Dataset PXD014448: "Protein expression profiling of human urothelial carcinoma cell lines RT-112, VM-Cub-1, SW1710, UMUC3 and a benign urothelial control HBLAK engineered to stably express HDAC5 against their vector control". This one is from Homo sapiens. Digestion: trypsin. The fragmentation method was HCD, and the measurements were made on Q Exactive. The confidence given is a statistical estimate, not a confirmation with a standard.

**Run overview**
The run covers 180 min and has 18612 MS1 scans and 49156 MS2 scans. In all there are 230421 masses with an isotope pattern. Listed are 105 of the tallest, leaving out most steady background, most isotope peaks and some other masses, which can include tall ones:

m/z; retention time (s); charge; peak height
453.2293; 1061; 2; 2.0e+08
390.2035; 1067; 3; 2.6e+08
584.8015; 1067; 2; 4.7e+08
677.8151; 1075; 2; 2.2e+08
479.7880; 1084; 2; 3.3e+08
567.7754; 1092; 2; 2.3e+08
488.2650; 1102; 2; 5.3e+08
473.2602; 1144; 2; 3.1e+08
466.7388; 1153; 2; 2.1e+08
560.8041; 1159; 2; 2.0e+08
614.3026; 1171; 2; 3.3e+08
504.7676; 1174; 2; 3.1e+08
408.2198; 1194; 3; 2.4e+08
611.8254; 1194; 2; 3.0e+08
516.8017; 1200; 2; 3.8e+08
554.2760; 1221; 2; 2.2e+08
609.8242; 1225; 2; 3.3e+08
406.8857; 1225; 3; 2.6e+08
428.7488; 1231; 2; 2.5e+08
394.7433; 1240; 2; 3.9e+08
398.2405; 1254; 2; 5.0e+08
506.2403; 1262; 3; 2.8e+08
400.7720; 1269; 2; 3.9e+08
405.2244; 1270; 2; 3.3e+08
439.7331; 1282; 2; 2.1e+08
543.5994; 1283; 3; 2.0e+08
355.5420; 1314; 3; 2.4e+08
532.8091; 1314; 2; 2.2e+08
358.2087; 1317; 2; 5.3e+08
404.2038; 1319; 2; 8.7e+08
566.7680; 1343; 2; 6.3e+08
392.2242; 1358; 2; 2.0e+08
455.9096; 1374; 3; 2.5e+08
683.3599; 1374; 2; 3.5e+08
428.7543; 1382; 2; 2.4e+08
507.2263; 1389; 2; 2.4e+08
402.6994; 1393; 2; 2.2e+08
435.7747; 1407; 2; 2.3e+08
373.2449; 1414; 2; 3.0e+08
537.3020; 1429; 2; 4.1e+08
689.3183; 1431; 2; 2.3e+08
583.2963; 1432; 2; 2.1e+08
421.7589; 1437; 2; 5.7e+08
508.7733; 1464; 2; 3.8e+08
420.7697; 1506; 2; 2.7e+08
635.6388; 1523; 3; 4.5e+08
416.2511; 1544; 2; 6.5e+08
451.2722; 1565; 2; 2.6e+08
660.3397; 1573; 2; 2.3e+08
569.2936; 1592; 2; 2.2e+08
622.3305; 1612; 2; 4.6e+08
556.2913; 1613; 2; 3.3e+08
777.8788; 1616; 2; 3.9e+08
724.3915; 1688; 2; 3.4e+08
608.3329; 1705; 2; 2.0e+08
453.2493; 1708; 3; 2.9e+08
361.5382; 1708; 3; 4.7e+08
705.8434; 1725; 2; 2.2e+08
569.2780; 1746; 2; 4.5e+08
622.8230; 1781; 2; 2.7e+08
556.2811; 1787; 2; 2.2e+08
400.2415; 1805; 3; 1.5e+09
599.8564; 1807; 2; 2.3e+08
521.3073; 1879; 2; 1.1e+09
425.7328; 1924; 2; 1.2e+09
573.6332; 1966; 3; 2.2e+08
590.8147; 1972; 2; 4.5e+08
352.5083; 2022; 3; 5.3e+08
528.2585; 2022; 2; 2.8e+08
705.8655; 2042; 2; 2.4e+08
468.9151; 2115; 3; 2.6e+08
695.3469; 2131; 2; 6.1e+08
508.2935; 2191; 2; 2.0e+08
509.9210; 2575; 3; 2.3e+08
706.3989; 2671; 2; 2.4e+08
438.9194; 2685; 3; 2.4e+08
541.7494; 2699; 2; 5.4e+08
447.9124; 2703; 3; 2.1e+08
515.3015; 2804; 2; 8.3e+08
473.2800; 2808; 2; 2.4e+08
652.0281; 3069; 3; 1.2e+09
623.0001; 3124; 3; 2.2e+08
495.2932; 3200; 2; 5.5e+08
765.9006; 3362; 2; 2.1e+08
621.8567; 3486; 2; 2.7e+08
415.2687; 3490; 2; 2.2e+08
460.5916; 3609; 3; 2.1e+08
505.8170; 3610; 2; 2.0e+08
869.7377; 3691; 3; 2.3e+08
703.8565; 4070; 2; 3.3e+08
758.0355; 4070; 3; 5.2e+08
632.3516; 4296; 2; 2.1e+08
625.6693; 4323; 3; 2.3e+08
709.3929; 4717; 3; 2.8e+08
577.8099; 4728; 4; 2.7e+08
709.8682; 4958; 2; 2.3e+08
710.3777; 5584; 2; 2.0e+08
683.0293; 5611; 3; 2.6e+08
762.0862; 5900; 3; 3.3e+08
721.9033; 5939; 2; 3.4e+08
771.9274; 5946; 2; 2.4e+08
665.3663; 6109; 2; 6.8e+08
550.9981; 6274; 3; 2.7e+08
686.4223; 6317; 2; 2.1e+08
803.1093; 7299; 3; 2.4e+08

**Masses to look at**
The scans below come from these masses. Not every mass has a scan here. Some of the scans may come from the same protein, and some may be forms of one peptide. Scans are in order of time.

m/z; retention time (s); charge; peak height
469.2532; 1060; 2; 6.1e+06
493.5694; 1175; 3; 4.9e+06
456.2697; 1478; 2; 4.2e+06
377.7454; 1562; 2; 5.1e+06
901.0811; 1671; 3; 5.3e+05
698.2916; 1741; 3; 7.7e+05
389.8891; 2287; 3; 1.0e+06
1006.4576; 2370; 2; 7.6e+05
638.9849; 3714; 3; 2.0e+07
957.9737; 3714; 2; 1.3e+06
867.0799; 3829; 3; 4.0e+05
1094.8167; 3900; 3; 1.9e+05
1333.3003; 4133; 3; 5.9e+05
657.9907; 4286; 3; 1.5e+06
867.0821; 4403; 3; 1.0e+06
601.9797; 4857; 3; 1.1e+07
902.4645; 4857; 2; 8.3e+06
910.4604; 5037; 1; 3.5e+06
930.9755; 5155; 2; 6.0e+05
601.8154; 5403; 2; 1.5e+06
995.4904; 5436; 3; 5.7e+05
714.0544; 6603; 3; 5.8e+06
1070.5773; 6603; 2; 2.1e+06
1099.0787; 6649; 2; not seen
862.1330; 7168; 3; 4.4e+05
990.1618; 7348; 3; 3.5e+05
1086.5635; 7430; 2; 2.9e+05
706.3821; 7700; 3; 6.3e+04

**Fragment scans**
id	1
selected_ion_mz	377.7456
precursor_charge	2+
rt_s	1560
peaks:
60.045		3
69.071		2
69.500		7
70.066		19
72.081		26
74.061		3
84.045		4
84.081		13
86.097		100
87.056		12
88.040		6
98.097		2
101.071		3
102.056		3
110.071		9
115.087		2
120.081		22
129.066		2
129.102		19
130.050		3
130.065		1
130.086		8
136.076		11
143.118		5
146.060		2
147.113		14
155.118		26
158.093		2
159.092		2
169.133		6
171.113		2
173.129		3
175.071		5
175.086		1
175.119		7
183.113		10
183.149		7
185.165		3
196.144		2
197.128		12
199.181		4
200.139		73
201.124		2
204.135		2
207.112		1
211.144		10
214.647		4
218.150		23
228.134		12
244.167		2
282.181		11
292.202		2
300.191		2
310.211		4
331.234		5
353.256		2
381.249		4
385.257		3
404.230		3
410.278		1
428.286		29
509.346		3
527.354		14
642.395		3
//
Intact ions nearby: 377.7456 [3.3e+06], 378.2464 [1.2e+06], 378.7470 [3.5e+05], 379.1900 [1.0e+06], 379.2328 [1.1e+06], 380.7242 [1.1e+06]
Matches:
- KPTAIPK - 0.75
Identified fragments:
86.097: Imm-L/I
428.286: y(4)
70.066: Imm-P
129.102: y(1)-H2O
147.113: y(1)
84.081: Imm-K-NH3
282.181: internal AIP
130.086: y(1)-NH3
214.647: y(4)^2+
74.061: Imm-T
244.167: y(2)
410.278: y(4)-H2O

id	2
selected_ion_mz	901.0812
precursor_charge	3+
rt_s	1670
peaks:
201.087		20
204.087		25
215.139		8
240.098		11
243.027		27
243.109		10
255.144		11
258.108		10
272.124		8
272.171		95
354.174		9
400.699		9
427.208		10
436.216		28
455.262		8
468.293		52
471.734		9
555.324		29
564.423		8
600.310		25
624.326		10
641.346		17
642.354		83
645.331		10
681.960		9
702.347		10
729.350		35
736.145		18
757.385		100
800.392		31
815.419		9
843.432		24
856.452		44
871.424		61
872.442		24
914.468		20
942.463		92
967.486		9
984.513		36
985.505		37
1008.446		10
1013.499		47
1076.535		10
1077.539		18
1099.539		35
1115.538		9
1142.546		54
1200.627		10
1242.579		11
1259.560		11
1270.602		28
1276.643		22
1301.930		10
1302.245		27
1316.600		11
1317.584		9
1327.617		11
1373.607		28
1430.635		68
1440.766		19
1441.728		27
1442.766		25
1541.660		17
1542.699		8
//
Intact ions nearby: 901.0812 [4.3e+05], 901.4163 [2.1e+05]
Matches: none found

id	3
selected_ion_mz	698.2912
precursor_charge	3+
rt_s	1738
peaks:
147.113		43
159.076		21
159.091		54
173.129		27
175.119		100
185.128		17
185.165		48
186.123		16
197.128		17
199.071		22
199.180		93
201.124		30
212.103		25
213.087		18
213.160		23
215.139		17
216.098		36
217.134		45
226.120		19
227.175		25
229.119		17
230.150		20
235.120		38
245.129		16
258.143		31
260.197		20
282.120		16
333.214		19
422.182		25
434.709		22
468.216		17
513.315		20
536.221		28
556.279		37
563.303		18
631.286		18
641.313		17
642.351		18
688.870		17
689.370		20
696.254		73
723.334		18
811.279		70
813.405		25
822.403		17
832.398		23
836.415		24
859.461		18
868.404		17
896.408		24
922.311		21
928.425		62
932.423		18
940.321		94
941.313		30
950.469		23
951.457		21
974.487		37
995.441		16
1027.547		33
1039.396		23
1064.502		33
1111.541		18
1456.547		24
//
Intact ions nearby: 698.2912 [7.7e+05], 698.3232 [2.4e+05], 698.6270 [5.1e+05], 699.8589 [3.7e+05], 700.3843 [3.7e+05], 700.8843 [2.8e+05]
Matches:
- GTPFPHGSSWVEDC[Carbamidomethyl]NSC[Carbamidomethyl]R - 0.99
Identified fragments:
175.119: y(1)
940.321: y(7)
696.254: y(5)
811.279: y(6)
159.091: Imm-W
536.221: y(4)
422.182: y(3)
1456.547: y(12)
1039.396: y(8)
434.709: b(9)^2+
159.076: b(2)
922.311: y(7)-H2O
868.404: b(9)
282.120: internal HGS

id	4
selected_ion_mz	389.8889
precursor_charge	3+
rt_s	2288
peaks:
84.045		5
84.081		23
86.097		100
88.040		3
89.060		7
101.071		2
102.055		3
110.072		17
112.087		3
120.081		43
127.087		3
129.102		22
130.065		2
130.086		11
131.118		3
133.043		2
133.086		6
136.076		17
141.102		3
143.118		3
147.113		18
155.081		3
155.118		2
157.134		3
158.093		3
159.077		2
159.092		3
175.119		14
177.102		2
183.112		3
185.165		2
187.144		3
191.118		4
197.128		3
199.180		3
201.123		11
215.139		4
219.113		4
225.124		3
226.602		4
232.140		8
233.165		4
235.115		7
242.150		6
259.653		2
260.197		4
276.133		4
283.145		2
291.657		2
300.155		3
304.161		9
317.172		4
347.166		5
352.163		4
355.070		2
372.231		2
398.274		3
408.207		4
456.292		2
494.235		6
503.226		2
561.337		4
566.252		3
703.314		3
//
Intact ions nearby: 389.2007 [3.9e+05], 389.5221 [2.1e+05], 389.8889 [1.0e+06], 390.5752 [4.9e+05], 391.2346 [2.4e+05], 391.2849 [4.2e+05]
Matches:
- KGIVYIFN[Deamidated]GR - 0.70
Identified fragments:
86.097: Imm-L/I
120.081: Imm-F
84.081: Imm-K-NH3
136.076: Imm-Y
175.119: y(1)
304.161: y(5)^2+
232.140: y(2)
494.235: y(4)
347.166: y(3)
561.337: b(5)
158.093: y(1)-NH3
112.087: Imm-R-NH3
141.102: b(3)-H2O^2+
398.274: b(4)

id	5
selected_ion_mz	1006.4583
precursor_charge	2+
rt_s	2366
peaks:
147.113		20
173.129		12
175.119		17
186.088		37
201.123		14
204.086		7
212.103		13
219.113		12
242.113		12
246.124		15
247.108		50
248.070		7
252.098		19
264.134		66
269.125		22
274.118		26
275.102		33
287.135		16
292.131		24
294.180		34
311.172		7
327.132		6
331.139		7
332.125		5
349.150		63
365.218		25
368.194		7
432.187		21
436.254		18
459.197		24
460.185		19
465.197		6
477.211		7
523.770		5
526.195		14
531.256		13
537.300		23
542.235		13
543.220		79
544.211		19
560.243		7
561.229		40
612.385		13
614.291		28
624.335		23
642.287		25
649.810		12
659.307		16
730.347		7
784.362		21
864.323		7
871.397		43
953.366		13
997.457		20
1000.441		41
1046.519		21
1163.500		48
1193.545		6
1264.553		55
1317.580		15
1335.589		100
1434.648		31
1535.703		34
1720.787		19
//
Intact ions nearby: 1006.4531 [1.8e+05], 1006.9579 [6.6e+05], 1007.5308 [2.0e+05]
Matches:
- QYGQTVATYESC[Carbamidomethyl]STAAFK - 0.99
Identified fragments:
1335.589: y(12)
264.134: a(2)
349.150: b(3)
1264.553: y(11)
1163.500: y(10)
871.397: y(8)
1000.441: y(9)
561.229: b(5)-NH3
186.088: internal GQ
1535.703: y(14)
294.180: y(2)
275.102: b(2)-NH3
1434.648: y(13)
274.118: b(2)-H2O
365.218: y(3)
292.131: b(2)
459.197: b(4)-H2O
537.300: y(5)
624.335: y(6)
269.125: internal GQT-H2O
784.362: y(7)
147.113: y(1)
997.457: parent-H2O^2+
460.185: b(4)-NH3
1720.787: y(16)
436.254: y(4)
287.135: internal GQT
659.307: b(6)-H2O
1317.580: y(12)-H2O
201.123: internal TV
219.113: internal AF
173.129: internal TV-CO
730.347: b(7)-H2O
331.139: b(3)-H2O
560.243: b(5)-H2O
248.070: internal SC[Carbamidomethyl]
477.211: b(4)
465.197: internal ATYE
332.125: b(3)-NH3

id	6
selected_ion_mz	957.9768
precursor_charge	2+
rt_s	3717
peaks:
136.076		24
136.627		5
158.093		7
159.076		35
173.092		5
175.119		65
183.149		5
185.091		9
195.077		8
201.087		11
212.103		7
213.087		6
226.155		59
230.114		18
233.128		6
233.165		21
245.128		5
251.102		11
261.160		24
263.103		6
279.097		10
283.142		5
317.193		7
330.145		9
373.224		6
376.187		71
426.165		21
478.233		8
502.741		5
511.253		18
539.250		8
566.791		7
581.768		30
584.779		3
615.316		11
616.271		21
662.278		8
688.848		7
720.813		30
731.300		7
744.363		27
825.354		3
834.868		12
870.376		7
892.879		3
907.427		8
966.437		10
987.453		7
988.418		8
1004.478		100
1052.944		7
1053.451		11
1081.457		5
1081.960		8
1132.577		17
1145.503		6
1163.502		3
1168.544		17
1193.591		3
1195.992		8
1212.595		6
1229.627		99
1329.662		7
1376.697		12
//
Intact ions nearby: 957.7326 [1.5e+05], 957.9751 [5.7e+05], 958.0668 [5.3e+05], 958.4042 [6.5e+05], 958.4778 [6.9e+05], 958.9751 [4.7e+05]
Matches:
- LFDYFPKPYPNSEAAR - 0.99
Identified fragments:
1004.478: y(9)
1229.627: y(11)
376.187: b(3)
175.119: y(1)
226.155: internal PK
744.363: y(7)
136.076: Imm-Y
261.160: b(2)
233.165: a(2)
426.165: internal FDY
511.253: a(4)
1132.577: y(10)
1376.697: y(12)
251.102: internal DY-CO
201.087: internal EA
615.316: y(11)^2+
279.097: internal DY
907.427: y(8)
539.250: b(4)
688.848: y(12)^2+
212.103: internal PN
317.193: y(3)
566.791: y(10)^2+
987.453: y(9)-NH3
158.093: y(1)-NH3
1212.595: y(11)-NH3
263.103: internal FD
373.224: internal FPK
245.128: internal FP
173.092: internal EA-CO
502.741: y(9)^2+

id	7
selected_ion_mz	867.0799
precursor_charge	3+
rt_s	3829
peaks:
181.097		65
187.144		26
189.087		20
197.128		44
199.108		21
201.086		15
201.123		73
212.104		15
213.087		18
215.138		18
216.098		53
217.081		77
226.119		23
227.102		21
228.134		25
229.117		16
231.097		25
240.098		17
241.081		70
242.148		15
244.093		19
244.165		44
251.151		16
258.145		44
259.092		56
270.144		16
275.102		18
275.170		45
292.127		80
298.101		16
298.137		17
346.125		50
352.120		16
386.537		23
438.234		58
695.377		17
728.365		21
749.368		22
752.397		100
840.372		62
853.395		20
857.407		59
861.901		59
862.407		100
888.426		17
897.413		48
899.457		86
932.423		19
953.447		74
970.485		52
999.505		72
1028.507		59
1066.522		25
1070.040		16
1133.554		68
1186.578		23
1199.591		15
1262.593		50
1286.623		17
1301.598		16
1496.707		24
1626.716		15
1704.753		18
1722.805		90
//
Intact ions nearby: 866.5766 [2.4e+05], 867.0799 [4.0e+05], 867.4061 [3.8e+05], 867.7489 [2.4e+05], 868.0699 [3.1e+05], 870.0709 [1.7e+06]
Matches:
- SLYQSAGVAPESFEYIEAH[Carbamidomethyl]GTGTK - 0.35
Identified fragments:
862.407: y(15)^2+ M+1
1722.805: y(15)
201.123: b(2)
1133.554: y(10)
840.372: y(8)-NH3
861.901: y(15)^2+
857.407: y(8)
216.098: internal SAG
970.485: y(9)
1262.593: y(11)
897.413: y(16)^2+
228.134: internal AGV
1496.707: y(13)
728.365: y(7)
853.395: y(15)-NH3^2+
1704.753: y(15)-H2O
888.426: y(16)-H2O^2+
298.137: internal APE

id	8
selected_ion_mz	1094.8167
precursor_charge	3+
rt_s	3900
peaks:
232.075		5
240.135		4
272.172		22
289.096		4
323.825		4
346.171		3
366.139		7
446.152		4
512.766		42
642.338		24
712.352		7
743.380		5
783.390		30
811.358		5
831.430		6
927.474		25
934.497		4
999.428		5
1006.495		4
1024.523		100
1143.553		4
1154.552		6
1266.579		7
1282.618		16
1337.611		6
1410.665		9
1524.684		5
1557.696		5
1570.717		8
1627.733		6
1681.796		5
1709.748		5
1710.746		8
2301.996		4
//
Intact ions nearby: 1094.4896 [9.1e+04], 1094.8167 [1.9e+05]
Matches:
- APGQC[Carbamidomethyl]LRPPC[Carbamidomethyl]EAWGEC[Carbamidomethyl]GAEEPPSTPC[Carbamidomethyl]LPR with an M+3 precursor - 0.90
Identified fragments:
1024.523: y(9)
512.766: y(9)^2+
783.390: b(7)
927.474: y(8)
642.338: y(5)
272.172: y(2)
1282.618: y(11)
1410.665: y(13)
1570.717: y(14)
1710.746: b(15) M+1
712.352: internal PGQC[Carbamidomethyl]LR
1266.579: b(11)
1337.611: b(12)
1709.748: b(15)
743.380: y(6)
999.428: b(18)^2+
289.096: internal QC[Carbamidomethyl]

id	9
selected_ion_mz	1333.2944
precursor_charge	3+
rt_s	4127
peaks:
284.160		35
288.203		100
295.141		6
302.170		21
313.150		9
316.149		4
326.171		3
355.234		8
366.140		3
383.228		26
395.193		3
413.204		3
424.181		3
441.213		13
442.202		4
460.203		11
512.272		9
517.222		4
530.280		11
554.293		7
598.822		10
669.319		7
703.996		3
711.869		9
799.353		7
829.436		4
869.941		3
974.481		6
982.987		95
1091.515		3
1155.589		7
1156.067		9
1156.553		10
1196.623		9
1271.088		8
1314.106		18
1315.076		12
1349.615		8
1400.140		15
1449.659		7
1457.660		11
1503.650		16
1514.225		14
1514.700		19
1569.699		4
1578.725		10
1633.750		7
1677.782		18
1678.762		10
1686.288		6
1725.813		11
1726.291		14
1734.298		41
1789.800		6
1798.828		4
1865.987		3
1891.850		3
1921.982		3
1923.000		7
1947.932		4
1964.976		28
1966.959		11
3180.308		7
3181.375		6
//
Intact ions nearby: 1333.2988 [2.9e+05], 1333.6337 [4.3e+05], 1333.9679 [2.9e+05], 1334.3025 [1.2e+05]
Matches:
- TLSVEPSQQLDTASTEETDPETSQPEPNRPSELDLR with an M+1 precursor - 0.90
Identified fragments:
288.203: y(2)
982.987: y(17)^2+
1734.298: y(31)^2+
284.160: b(3)-H2O
1964.976: y(17)
383.228: b(4)-H2O
302.170: b(3)
1314.106: y(23)^2+
1400.140: y(25)^2+
1514.225: y(27)^2+
1457.660: y(26)^2+
1725.813: y(31)-NH3^2+
530.280: b(5)
598.822: y(10)^2+
711.869: y(12)^2+
313.150: internal PSQ
512.272: b(5)-H2O
1196.623: y(10)
1349.615: y(24)^2+
554.293: internal PSQQL
1633.750: y(29)-NH3^2+
669.319: internal PSQQLD
1789.800: y(32)-H2O^2+
295.141: internal PSQ-H2O
974.481: y(17)-NH3^2+
1798.828: y(32)^2+
1947.932: y(17)-NH3
316.149: internal SVE
1569.699: y(28)-NH3^2+
829.436: y(7)
869.941: y(15)^2+
413.204: internal SVEP
1891.850: y(34)^2+
326.171: internal VEP

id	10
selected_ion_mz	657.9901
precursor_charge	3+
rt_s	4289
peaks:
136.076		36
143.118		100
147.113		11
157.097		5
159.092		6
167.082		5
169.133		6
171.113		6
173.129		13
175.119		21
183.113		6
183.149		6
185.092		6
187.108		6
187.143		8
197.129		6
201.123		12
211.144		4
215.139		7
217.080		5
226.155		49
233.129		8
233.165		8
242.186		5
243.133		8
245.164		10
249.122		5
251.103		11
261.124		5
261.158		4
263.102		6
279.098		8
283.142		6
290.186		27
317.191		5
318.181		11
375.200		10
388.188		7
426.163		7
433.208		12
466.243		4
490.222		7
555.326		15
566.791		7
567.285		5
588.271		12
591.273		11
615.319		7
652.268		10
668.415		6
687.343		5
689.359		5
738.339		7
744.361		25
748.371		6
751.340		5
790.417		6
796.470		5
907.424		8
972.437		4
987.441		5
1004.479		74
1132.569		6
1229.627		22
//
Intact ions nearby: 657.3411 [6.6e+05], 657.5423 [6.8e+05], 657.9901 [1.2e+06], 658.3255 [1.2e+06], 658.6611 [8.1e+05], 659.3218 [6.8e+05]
Relative to scan 6, this peptide measures about 57.01 Da heavier. The peaks in common include that scan's y(3), y(7), y(8), y(9), y(10), y(10)^2+, y(11) and y(11)^2+. Shifted by that mass: that scan's b(3) to 433.208.
Matches:
- [Carbamidomethyl]-LFDYFPKPYPNSEAAR - 0.85
Identified fragments:
143.118: a(1)
1004.479: y(9)
226.155: internal PK
136.076: Imm-Y
290.186: a(2)
744.361: y(7)
1229.627: y(11)
175.119: y(1)
433.208: b(3)
251.103: internal DY-CO
318.181: b(2)
233.129: internal PY-CO
279.098: internal DY
907.424: y(8)
566.791: y(10)^2+
426.163: internal FDY
615.319: y(11)^2+
1132.569: y(10)
263.102: internal FD
171.113: b(1)
317.191: y(3)
261.124: internal PY
987.441: y(9)-NH3
217.080: internal SE

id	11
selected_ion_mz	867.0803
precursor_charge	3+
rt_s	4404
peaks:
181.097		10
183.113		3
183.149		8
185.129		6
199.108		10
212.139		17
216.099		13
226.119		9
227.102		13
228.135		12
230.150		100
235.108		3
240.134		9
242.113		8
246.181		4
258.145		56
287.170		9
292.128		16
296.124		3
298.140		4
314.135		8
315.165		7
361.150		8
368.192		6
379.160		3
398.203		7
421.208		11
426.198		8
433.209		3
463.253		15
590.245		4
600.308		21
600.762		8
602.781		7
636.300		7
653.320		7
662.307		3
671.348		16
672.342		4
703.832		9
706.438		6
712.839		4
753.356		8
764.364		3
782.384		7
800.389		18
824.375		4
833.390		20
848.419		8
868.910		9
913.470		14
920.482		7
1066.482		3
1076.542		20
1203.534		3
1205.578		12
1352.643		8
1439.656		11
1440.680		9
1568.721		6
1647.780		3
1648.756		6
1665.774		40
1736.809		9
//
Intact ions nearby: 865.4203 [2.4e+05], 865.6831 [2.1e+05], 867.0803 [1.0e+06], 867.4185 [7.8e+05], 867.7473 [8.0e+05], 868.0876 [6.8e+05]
Matches:
- [Carbamidomethyl]-SLYQSAGVAPESFEYIEAHGTGTK - 0.75
Identified fragments:
230.150: a(2)
258.145: b(2)
1665.774: y(15)
600.308: y(6)
833.390: y(15)^2+
1076.542: y(10)
800.389: y(8)
671.348: y(7)
292.128: internal YQ
463.253: y(5)
913.470: y(9)
227.102: internal PE
216.099: internal QS
1205.578: y(11)
228.135: internal AGV
421.208: b(3)
199.108: internal PE-CO
240.134: b(2)-H2O
1736.809: y(16)
868.910: y(16)^2+
287.170: y(3)-H2O
1352.643: y(12)
361.150: internal YQS-H2O
314.135: internal PES
782.384: y(8)-H2O
636.300: b(5)
315.165: internal SAGV
1648.756: y(15)-NH3
1568.721: y(14)
590.245: internal PESFE
298.140: internal APE
764.364: b(7)
235.108: internal SF
379.160: internal YQS
1647.780: y(15)-H2O
296.124: internal PES-H2O

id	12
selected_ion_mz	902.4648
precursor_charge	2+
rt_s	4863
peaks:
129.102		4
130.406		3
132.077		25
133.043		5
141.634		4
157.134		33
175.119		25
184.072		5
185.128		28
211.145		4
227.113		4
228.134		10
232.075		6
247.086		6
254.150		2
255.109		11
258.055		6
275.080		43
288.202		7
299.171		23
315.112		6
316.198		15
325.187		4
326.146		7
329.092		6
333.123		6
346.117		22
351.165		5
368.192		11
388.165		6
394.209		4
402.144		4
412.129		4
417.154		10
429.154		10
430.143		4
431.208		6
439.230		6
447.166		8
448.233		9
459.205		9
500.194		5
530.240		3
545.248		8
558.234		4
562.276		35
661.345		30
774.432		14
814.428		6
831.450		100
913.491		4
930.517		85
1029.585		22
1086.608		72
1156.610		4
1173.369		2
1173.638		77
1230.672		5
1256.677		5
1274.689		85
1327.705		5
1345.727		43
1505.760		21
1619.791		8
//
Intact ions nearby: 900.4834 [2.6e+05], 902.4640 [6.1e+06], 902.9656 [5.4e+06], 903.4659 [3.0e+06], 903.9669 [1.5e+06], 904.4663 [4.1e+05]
Matches:
- AINC[Carbamidomethyl]ATSGVVGLVNC[Carbamidomethyl]LR - 0.99
Identified fragments:
831.450: y(7)
1274.689: y(12)
930.517: y(8)
1173.638: y(11)
1086.608: y(10)
275.080: internal NC[Carbamidomethyl]
1345.727: y(13)
562.276: y(4)
157.134: a(2)
661.345: y(5)
185.128: b(2)
175.119: y(1)
299.171: b(3)
346.117: internal NC[Carbamidomethyl]A
1029.585: y(9)
1505.760: y(14)
774.432: y(6)
228.134: internal IN
459.205: b(4)
448.233: y(3)
447.166: internal NC[Carbamidomethyl]AT
1619.791: y(15)
545.248: y(4)-NH3
288.202: y(2)
315.112: internal C[Carbamidomethyl]AT-H2O
388.165: internal INC[Carbamidomethyl]
814.428: y(7)-NH3
247.086: internal NC[Carbamidomethyl]-CO
232.075: internal C[Carbamidomethyl]A
333.123: internal C[Carbamidomethyl]AT
431.208: y(3)-NH3
1256.677: y(12)-H2O
1327.705: y(13)-H2O
133.043: Imm-C(cam)
913.491: y(8)-NH3
1156.610: y(11)-NH3
530.240: b(5)

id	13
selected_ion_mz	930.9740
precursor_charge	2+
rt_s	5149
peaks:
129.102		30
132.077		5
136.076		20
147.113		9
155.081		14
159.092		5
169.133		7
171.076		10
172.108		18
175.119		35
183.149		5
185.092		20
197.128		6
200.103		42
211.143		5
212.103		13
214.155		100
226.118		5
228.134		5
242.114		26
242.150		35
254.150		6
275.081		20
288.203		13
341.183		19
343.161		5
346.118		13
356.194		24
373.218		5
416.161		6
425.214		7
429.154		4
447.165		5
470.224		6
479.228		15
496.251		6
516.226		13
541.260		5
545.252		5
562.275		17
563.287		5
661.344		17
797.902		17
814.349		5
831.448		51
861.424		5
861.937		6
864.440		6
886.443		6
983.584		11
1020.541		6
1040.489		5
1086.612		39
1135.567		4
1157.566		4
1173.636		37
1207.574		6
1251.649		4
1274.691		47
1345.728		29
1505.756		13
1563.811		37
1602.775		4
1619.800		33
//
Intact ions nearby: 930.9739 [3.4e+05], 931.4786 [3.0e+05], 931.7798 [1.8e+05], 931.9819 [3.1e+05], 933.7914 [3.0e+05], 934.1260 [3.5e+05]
Against scan 12, this peptide measures about 57.02 Da heavier. Recurring here: that scan's y(5), y(7), y(10), y(11), y(12), y(13), y(14) and y(15). Shifted by that mass: scan 12's b(2) to 242.150, b(3) to 356.194, b(4) to 516.226.
Matches:
- [Carbamidomethyl]-AINC[Carbamidomethyl]ATSGVVGLVNC[Carbamidomethyl]LR - 0.70
Identified fragments:
214.155: a(2)
831.448: y(7)
1274.691: y(12)
1086.612: y(10)
1173.636: y(11)
242.150: b(2)
175.119: y(1)
1619.800: y(15)
1345.728: y(13)
356.194: b(3)
275.081: internal NC[Carbamidomethyl]
562.275: y(4)
661.344: y(5)
288.203: y(2)
1505.756: y(14)
346.118: internal NC[Carbamidomethyl]A
516.226: b(4)
228.134: internal IN
545.252: y(4)-NH3
814.349: b(8)-H2O
447.165: internal NC[Carbamidomethyl]AT
1602.775: y(15)-NH3

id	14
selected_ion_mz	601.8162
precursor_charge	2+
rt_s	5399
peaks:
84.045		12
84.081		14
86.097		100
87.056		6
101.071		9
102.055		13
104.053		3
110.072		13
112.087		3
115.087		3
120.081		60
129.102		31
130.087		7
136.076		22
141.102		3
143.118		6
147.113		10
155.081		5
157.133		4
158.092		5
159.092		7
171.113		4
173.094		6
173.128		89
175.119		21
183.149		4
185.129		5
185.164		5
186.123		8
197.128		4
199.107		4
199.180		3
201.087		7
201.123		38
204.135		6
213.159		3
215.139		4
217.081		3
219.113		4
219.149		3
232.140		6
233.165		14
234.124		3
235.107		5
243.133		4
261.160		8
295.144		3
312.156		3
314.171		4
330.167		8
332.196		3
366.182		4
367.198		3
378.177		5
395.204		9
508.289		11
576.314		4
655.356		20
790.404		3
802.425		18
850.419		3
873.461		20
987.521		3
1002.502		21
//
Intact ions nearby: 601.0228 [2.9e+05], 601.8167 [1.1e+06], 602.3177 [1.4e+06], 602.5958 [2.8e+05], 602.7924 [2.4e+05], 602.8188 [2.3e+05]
Matches:
- SLEAFFLYGR - 0.99
Identified fragments:
86.097: Imm-L/I
173.128: a(2)
120.081: Imm-F
201.123: b(2)
136.076: Imm-Y
175.119: y(1)
1002.502: y(8)
873.461: y(7)
655.356: y(5)
802.425: y(6)
233.165: internal FL-CO
102.055: Imm-E
84.045: Imm-E-H2O
508.289: y(4)
395.204: y(3)
330.167: b(3)
261.160: internal FL
201.087: internal EA
173.094: internal EA-CO
232.140: y(2)
378.177: y(3)-NH3
158.092: y(1)-NH3
219.113: internal AF
215.139: internal LE-CO
243.133: internal LE
366.182: internal AFF
314.171: internal LEA
295.144: internal FF
112.087: Imm-R-NH3
312.156: b(3)-H2O

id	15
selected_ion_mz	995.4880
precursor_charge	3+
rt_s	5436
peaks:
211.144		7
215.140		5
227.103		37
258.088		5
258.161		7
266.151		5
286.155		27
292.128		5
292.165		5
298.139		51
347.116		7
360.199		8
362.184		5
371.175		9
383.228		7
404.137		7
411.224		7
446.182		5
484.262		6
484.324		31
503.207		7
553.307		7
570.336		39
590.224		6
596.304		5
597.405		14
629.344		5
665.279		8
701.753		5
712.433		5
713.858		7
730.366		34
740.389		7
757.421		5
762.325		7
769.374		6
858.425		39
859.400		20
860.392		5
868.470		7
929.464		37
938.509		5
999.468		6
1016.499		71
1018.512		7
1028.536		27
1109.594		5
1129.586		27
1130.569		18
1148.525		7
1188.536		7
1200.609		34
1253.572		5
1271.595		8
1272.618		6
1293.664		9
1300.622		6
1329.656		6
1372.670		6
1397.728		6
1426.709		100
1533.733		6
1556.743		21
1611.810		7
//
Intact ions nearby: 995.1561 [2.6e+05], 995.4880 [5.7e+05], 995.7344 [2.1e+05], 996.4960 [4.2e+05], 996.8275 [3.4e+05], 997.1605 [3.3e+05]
Matches:
- VWC[Carbamidomethyl]GWKPC[Carbamidomethyl]LLAGQPEALSAQC[Carbamidomethyl]PLGQR with an M+2 precursor - 0.98
Identified fragments:
1426.709: y(13)
1016.499: y(9)
298.139: internal PEA
858.425: y(7)
570.336: y(5)
929.464: y(8)
227.103: internal PE
730.366: y(6)
1200.609: y(11)
286.155: b(2)
1129.586: y(10)
1556.743: b(13)
371.175: internal PC[Carbamidomethyl]L
360.199: y(3)
211.144: internal PL
347.116: internal WC[Carbamidomethyl]
553.307: y(5)-NH3
411.224: internal PEAL
713.858: y(13)^2+
258.161: a(2)
404.137: internal WC[Carbamidomethyl]G
503.207: b(4)
999.468: y(9)-NH3
1300.622: b(10)
769.374: y(14)-NH3^2+
484.262: internal PC[Carbamidomethyl]LL
1329.656: y(12)
258.088: internal PC[Carbamidomethyl]
446.182: b(3)

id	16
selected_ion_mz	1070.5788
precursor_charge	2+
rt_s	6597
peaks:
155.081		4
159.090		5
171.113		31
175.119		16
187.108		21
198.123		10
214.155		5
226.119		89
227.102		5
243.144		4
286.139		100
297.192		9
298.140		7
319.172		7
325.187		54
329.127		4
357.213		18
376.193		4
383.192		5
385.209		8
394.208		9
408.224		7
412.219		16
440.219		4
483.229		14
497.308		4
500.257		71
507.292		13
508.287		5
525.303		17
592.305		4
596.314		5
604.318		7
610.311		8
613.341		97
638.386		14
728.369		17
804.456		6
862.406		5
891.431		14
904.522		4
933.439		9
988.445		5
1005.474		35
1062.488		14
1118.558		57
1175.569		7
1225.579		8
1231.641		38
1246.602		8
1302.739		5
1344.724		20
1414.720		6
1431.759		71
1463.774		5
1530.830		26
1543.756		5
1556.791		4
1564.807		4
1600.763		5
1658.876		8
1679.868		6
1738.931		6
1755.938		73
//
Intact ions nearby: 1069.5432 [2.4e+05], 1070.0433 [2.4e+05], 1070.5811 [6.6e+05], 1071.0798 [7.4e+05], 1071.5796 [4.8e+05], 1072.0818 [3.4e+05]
Matches:
- GLDVPQVSLIINYDLPNNR - 0.99
Identified fragments:
286.139: b(3)
613.341: y(5)
226.119: internal PQ
1755.938: y(15)
1431.759: y(12)
500.257: y(4)
1118.558: y(9)
325.187: internal VPQ
1231.641: y(10)
1005.474: y(8)
171.113: b(2)
1530.830: y(13)
187.108: internal VS
1344.724: y(11)
357.213: a(4)
728.369: y(6)
525.303: internal PQVSL
412.219: internal PQVS
175.119: y(1)
891.431: y(7)
483.229: y(4)-NH3
638.386: internal PQVSLI
198.123: internal PQ-CO
1658.876: y(14)
385.209: b(4)
1414.720: y(12)-NH3
596.314: y(5)-NH3
988.445: y(8)-NH3
592.305: b(6)-H2O

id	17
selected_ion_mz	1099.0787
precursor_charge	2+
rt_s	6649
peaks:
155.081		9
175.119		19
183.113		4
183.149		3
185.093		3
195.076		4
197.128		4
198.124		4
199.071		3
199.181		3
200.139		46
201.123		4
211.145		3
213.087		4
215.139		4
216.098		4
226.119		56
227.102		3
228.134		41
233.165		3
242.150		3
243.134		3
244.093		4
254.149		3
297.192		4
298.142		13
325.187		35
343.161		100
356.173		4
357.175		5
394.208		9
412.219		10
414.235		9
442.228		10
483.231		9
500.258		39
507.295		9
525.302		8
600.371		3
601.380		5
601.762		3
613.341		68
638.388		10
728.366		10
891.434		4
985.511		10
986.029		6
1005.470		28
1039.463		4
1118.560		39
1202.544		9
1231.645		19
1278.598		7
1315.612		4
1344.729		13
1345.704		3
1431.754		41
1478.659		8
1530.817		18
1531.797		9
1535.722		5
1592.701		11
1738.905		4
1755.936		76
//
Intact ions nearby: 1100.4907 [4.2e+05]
Against scan 16, the neutral mass is about 57.00 Da heavier. The peaks in common include that scan's y(7), y(8), y(9), y(10), y(11), y(12), y(13) and y(15).
Matches:
- [Carbamidomethyl]-GLDVPQVSLIINYDLPNNR - 0.75
Identified fragments:
343.161: b(3)
1755.936: y(15)
613.341: y(5)
226.119: internal PQ
200.139: a(2)
228.134: b(2)
1431.754: y(12)
500.258: y(4)
1118.560: y(9)
325.187: internal VPQ
1005.470: y(8)
1231.645: y(10)
175.119: y(1)
1530.817: y(13)
1344.729: y(11)
638.388: internal PQVSLI
985.511: y(17)^2+
728.366: y(6)
442.228: b(4)
412.219: internal PQVS
483.231: y(4)-NH3
414.235: a(4)
525.302: internal PQVSL
197.128: internal VP
201.123: internal SL
183.113: internal SL-H2O
1738.905: y(15)-NH3
891.434: y(7)
198.124: internal PQ-CO
183.149: internal LP-CO
211.145: internal LP

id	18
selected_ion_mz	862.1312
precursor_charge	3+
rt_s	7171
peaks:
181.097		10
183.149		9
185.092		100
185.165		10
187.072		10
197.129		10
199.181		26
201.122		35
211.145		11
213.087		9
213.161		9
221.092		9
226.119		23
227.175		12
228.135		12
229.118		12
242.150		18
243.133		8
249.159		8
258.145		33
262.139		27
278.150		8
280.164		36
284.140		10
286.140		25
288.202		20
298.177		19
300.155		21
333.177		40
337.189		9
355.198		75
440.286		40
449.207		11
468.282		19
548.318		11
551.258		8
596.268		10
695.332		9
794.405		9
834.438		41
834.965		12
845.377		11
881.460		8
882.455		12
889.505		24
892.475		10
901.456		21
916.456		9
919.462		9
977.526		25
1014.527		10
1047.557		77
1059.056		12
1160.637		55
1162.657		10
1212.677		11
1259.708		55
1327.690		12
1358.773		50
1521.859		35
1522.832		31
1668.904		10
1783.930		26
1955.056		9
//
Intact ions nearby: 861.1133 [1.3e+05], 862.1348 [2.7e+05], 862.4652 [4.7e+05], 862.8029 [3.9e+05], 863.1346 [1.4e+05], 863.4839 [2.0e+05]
Matches:
- PSIGIYGLDFYVVLGRPGFSIADK - 0.99
Identified fragments:
185.092: b(2)
1047.557: y(10)
355.198: b(4)
1160.637: y(11)
1259.708: y(12)
1358.773: y(13)
834.438: y(8)
333.177: y(3)
440.286: a(5)
280.164: b(3)-H2O
201.122: internal SI
1521.859: y(14)
258.145: y(5)-H2O^2+
262.139: y(2)
1783.930: y(16)
977.526: y(18)^2+
286.140: internal GLD
300.155: internal IAD
298.177: b(3)
468.282: b(5)
229.118: internal LD
834.965: y(15)^2+
1059.056: y(19)^2+
185.165: internal VL-CO
892.475: y(16)^2+
1668.904: y(15)
187.072: internal AD
221.092: internal YG
337.189: b(4)-H2O
213.161: internal VL

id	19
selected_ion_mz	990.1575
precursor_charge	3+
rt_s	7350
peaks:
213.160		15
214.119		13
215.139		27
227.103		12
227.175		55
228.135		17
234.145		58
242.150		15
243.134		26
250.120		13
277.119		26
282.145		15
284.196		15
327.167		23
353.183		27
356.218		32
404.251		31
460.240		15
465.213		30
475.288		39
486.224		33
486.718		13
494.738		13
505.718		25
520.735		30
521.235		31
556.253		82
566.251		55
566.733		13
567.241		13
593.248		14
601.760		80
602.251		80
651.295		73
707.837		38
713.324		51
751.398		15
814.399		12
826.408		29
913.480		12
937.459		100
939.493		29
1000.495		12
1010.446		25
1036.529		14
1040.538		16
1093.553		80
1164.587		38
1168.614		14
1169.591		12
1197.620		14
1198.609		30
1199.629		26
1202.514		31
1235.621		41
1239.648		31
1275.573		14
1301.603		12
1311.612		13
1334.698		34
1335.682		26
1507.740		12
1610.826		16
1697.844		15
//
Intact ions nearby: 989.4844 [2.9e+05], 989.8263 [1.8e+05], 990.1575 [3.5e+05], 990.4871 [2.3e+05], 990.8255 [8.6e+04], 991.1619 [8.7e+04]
Matches:
- MKFDVFEDFISPTTAAQTLLFTAC[Carbamidomethyl]SK - 0.90
Identified fragments:
234.145: y(2)
566.251: y(5)
713.324: y(6)
1239.648: y(11)
465.213: y(4)
826.408: y(7)
939.493: y(8)
1040.538: y(9)
1036.529: y(19)^2+
1168.614: y(10)

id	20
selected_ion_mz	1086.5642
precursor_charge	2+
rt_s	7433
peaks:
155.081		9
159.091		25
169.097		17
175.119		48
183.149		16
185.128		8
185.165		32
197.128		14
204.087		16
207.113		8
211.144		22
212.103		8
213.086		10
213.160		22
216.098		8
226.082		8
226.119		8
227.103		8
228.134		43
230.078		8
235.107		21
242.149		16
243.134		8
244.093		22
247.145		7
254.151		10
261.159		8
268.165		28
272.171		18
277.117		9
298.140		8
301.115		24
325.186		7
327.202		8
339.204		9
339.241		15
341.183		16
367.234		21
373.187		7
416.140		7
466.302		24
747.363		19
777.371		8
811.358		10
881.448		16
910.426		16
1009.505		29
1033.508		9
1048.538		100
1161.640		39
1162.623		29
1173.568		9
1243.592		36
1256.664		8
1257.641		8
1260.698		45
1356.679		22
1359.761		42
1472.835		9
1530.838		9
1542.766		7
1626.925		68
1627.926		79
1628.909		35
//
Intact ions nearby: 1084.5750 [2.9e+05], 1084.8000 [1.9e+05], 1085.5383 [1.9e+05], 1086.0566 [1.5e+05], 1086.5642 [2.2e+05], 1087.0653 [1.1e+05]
Matches:
- AGGDQDPGLVVIPFQFAWPR with an M+2 precursor - 0.90
Identified fragments:
1048.538: y(8)
1627.926: y(14) M+1
1626.925: y(14)
175.119: y(1)
1260.698: y(10)
1359.761: y(11)
1161.640: y(9)
1009.505: b(11)
268.165: internal PGL
159.091: Imm-W
466.302: internal PGLVV
301.115: b(4)
367.234: internal PGLV
272.171: y(2)
910.426: b(10)
811.358: b(9)
1472.835: y(12)
230.078: internal GGD
777.371: internal PFQFAW
416.140: internal GDQD
373.187: internal PFQ

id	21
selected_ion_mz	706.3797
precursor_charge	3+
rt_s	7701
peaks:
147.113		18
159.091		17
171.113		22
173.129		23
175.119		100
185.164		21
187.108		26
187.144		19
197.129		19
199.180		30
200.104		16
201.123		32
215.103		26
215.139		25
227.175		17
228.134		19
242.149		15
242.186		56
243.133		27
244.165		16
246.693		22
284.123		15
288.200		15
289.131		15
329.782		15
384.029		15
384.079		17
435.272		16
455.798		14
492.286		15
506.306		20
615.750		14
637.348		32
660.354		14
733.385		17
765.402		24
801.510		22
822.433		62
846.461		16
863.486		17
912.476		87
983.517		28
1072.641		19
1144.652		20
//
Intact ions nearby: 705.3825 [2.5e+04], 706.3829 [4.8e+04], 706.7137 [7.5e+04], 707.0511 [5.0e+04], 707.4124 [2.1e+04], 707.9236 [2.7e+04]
Matches:
- [Gln->pyro-Glu]-QKLSPDAVAQLAFQMAFLR - 0.99
Identified fragments:
175.119: y(1)
912.476: y(7)
822.433: b(8)
637.348: y(5)
983.517: y(8)
765.402: y(6)
506.306: y(4)
435.272: y(3)
242.149: internal AVA
288.200: y(2)
284.123: internal PDA

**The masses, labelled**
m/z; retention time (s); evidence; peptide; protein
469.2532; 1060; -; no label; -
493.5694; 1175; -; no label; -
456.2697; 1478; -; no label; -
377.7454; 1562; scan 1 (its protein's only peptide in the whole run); KPTAIPK (uncertain); CD99, if the peptide is right (rests on one peptide)
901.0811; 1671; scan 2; no label; -
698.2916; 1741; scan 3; GTPFPHGSSWVEDC[Carbamidomethyl]NSC[Carbamidomethyl]R; JAG2
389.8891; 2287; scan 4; KGIVYIFN[Deamidated]GR (uncertain); ITGAV, if the peptide is right
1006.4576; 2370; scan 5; QYGQTVATYESC[Carbamidomethyl]STAAFK; CPT2
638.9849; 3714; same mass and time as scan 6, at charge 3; LFDYFPKPYPNSEAAR; CYC1
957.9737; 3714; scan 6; LFDYFPKPYPNSEAAR; CYC1
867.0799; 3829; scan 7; SLYQSAGVAPESFEYIEAH[Carbamidomethyl]GTGTK (only a guess); FASN, if the peptide is right
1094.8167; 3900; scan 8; APGQC[Carbamidomethyl]LRPPC[Carbamidomethyl]EAWGEC[Carbamidomethyl]GAEEPPSTPC[Carbamidomethyl]LPR with an M+3 precursor; JAG2
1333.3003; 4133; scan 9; TLSVEPSQQLDTASTEETDPETSQPEPNRPSELDLR with an M+1 precursor; GEMIN5
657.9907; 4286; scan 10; [Carbamidomethyl]-LFDYFPKPYPNSEAAR; CYC1
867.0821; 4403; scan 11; [Carbamidomethyl]-SLYQSAGVAPESFEYIEAHGTGTK (uncertain); FASN, if the peptide is right
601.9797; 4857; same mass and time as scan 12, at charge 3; AINC[Carbamidomethyl]ATSGVVGLVNC[Carbamidomethyl]LR; FASN
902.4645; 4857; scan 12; AINC[Carbamidomethyl]ATSGVVGLVNC[Carbamidomethyl]LR; FASN
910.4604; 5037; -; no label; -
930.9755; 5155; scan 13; [Carbamidomethyl]-AINC[Carbamidomethyl]ATSGVVGLVNC[Carbamidomethyl]LR (uncertain); FASN, if the peptide is right
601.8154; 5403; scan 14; SLEAFFLYGR; GEMIN5
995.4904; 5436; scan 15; VWC[Carbamidomethyl]GWKPC[Carbamidomethyl]LLAGQPEALSAQC[Carbamidomethyl]PLGQR with an M+2 precursor; JAG2
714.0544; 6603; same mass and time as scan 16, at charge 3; GLDVPQVSLIINYDLPNNR; EIF4A3
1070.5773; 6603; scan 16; GLDVPQVSLIINYDLPNNR; EIF4A3
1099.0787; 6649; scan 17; [Carbamidomethyl]-GLDVPQVSLIINYDLPNNR (uncertain); EIF4A3, if the peptide is right
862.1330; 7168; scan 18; PSIGIYGLDFYVVLGRPGFSIADK; RPL11
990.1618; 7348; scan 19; MKFDVFEDFISPTTAAQTLLFTAC[Carbamidomethyl]SK; IPO7
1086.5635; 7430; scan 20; AGGDQDPGLVVIPFQFAWPR with an M+2 precursor; JAG2
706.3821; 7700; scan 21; [Gln->pyro-Glu]-QKLSPDAVAQLAFQMAFLR; CPT2

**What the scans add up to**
- Scans 3, 8, 15 and 20: 4 peptides of Protein jagged-2 (JAG2, Q9Y219). These scans cover residues 121-140, 876-893, 904-929 and 934-962 of its 1238 residues.
- Scans 5 and 21: 2 peptides of Carnitine O-palmitoyltransferase 2, mitochondrial (CPT2, P23786). These scans cover residues 459-495 of its 658 residues.
- Scans 9 and 14: 2 peptides of Gem-associated protein 5 (GEMIN5, Q8TEQ6). These scans cover residues 1275-1284 and 1309-1344 of its 1508 residues.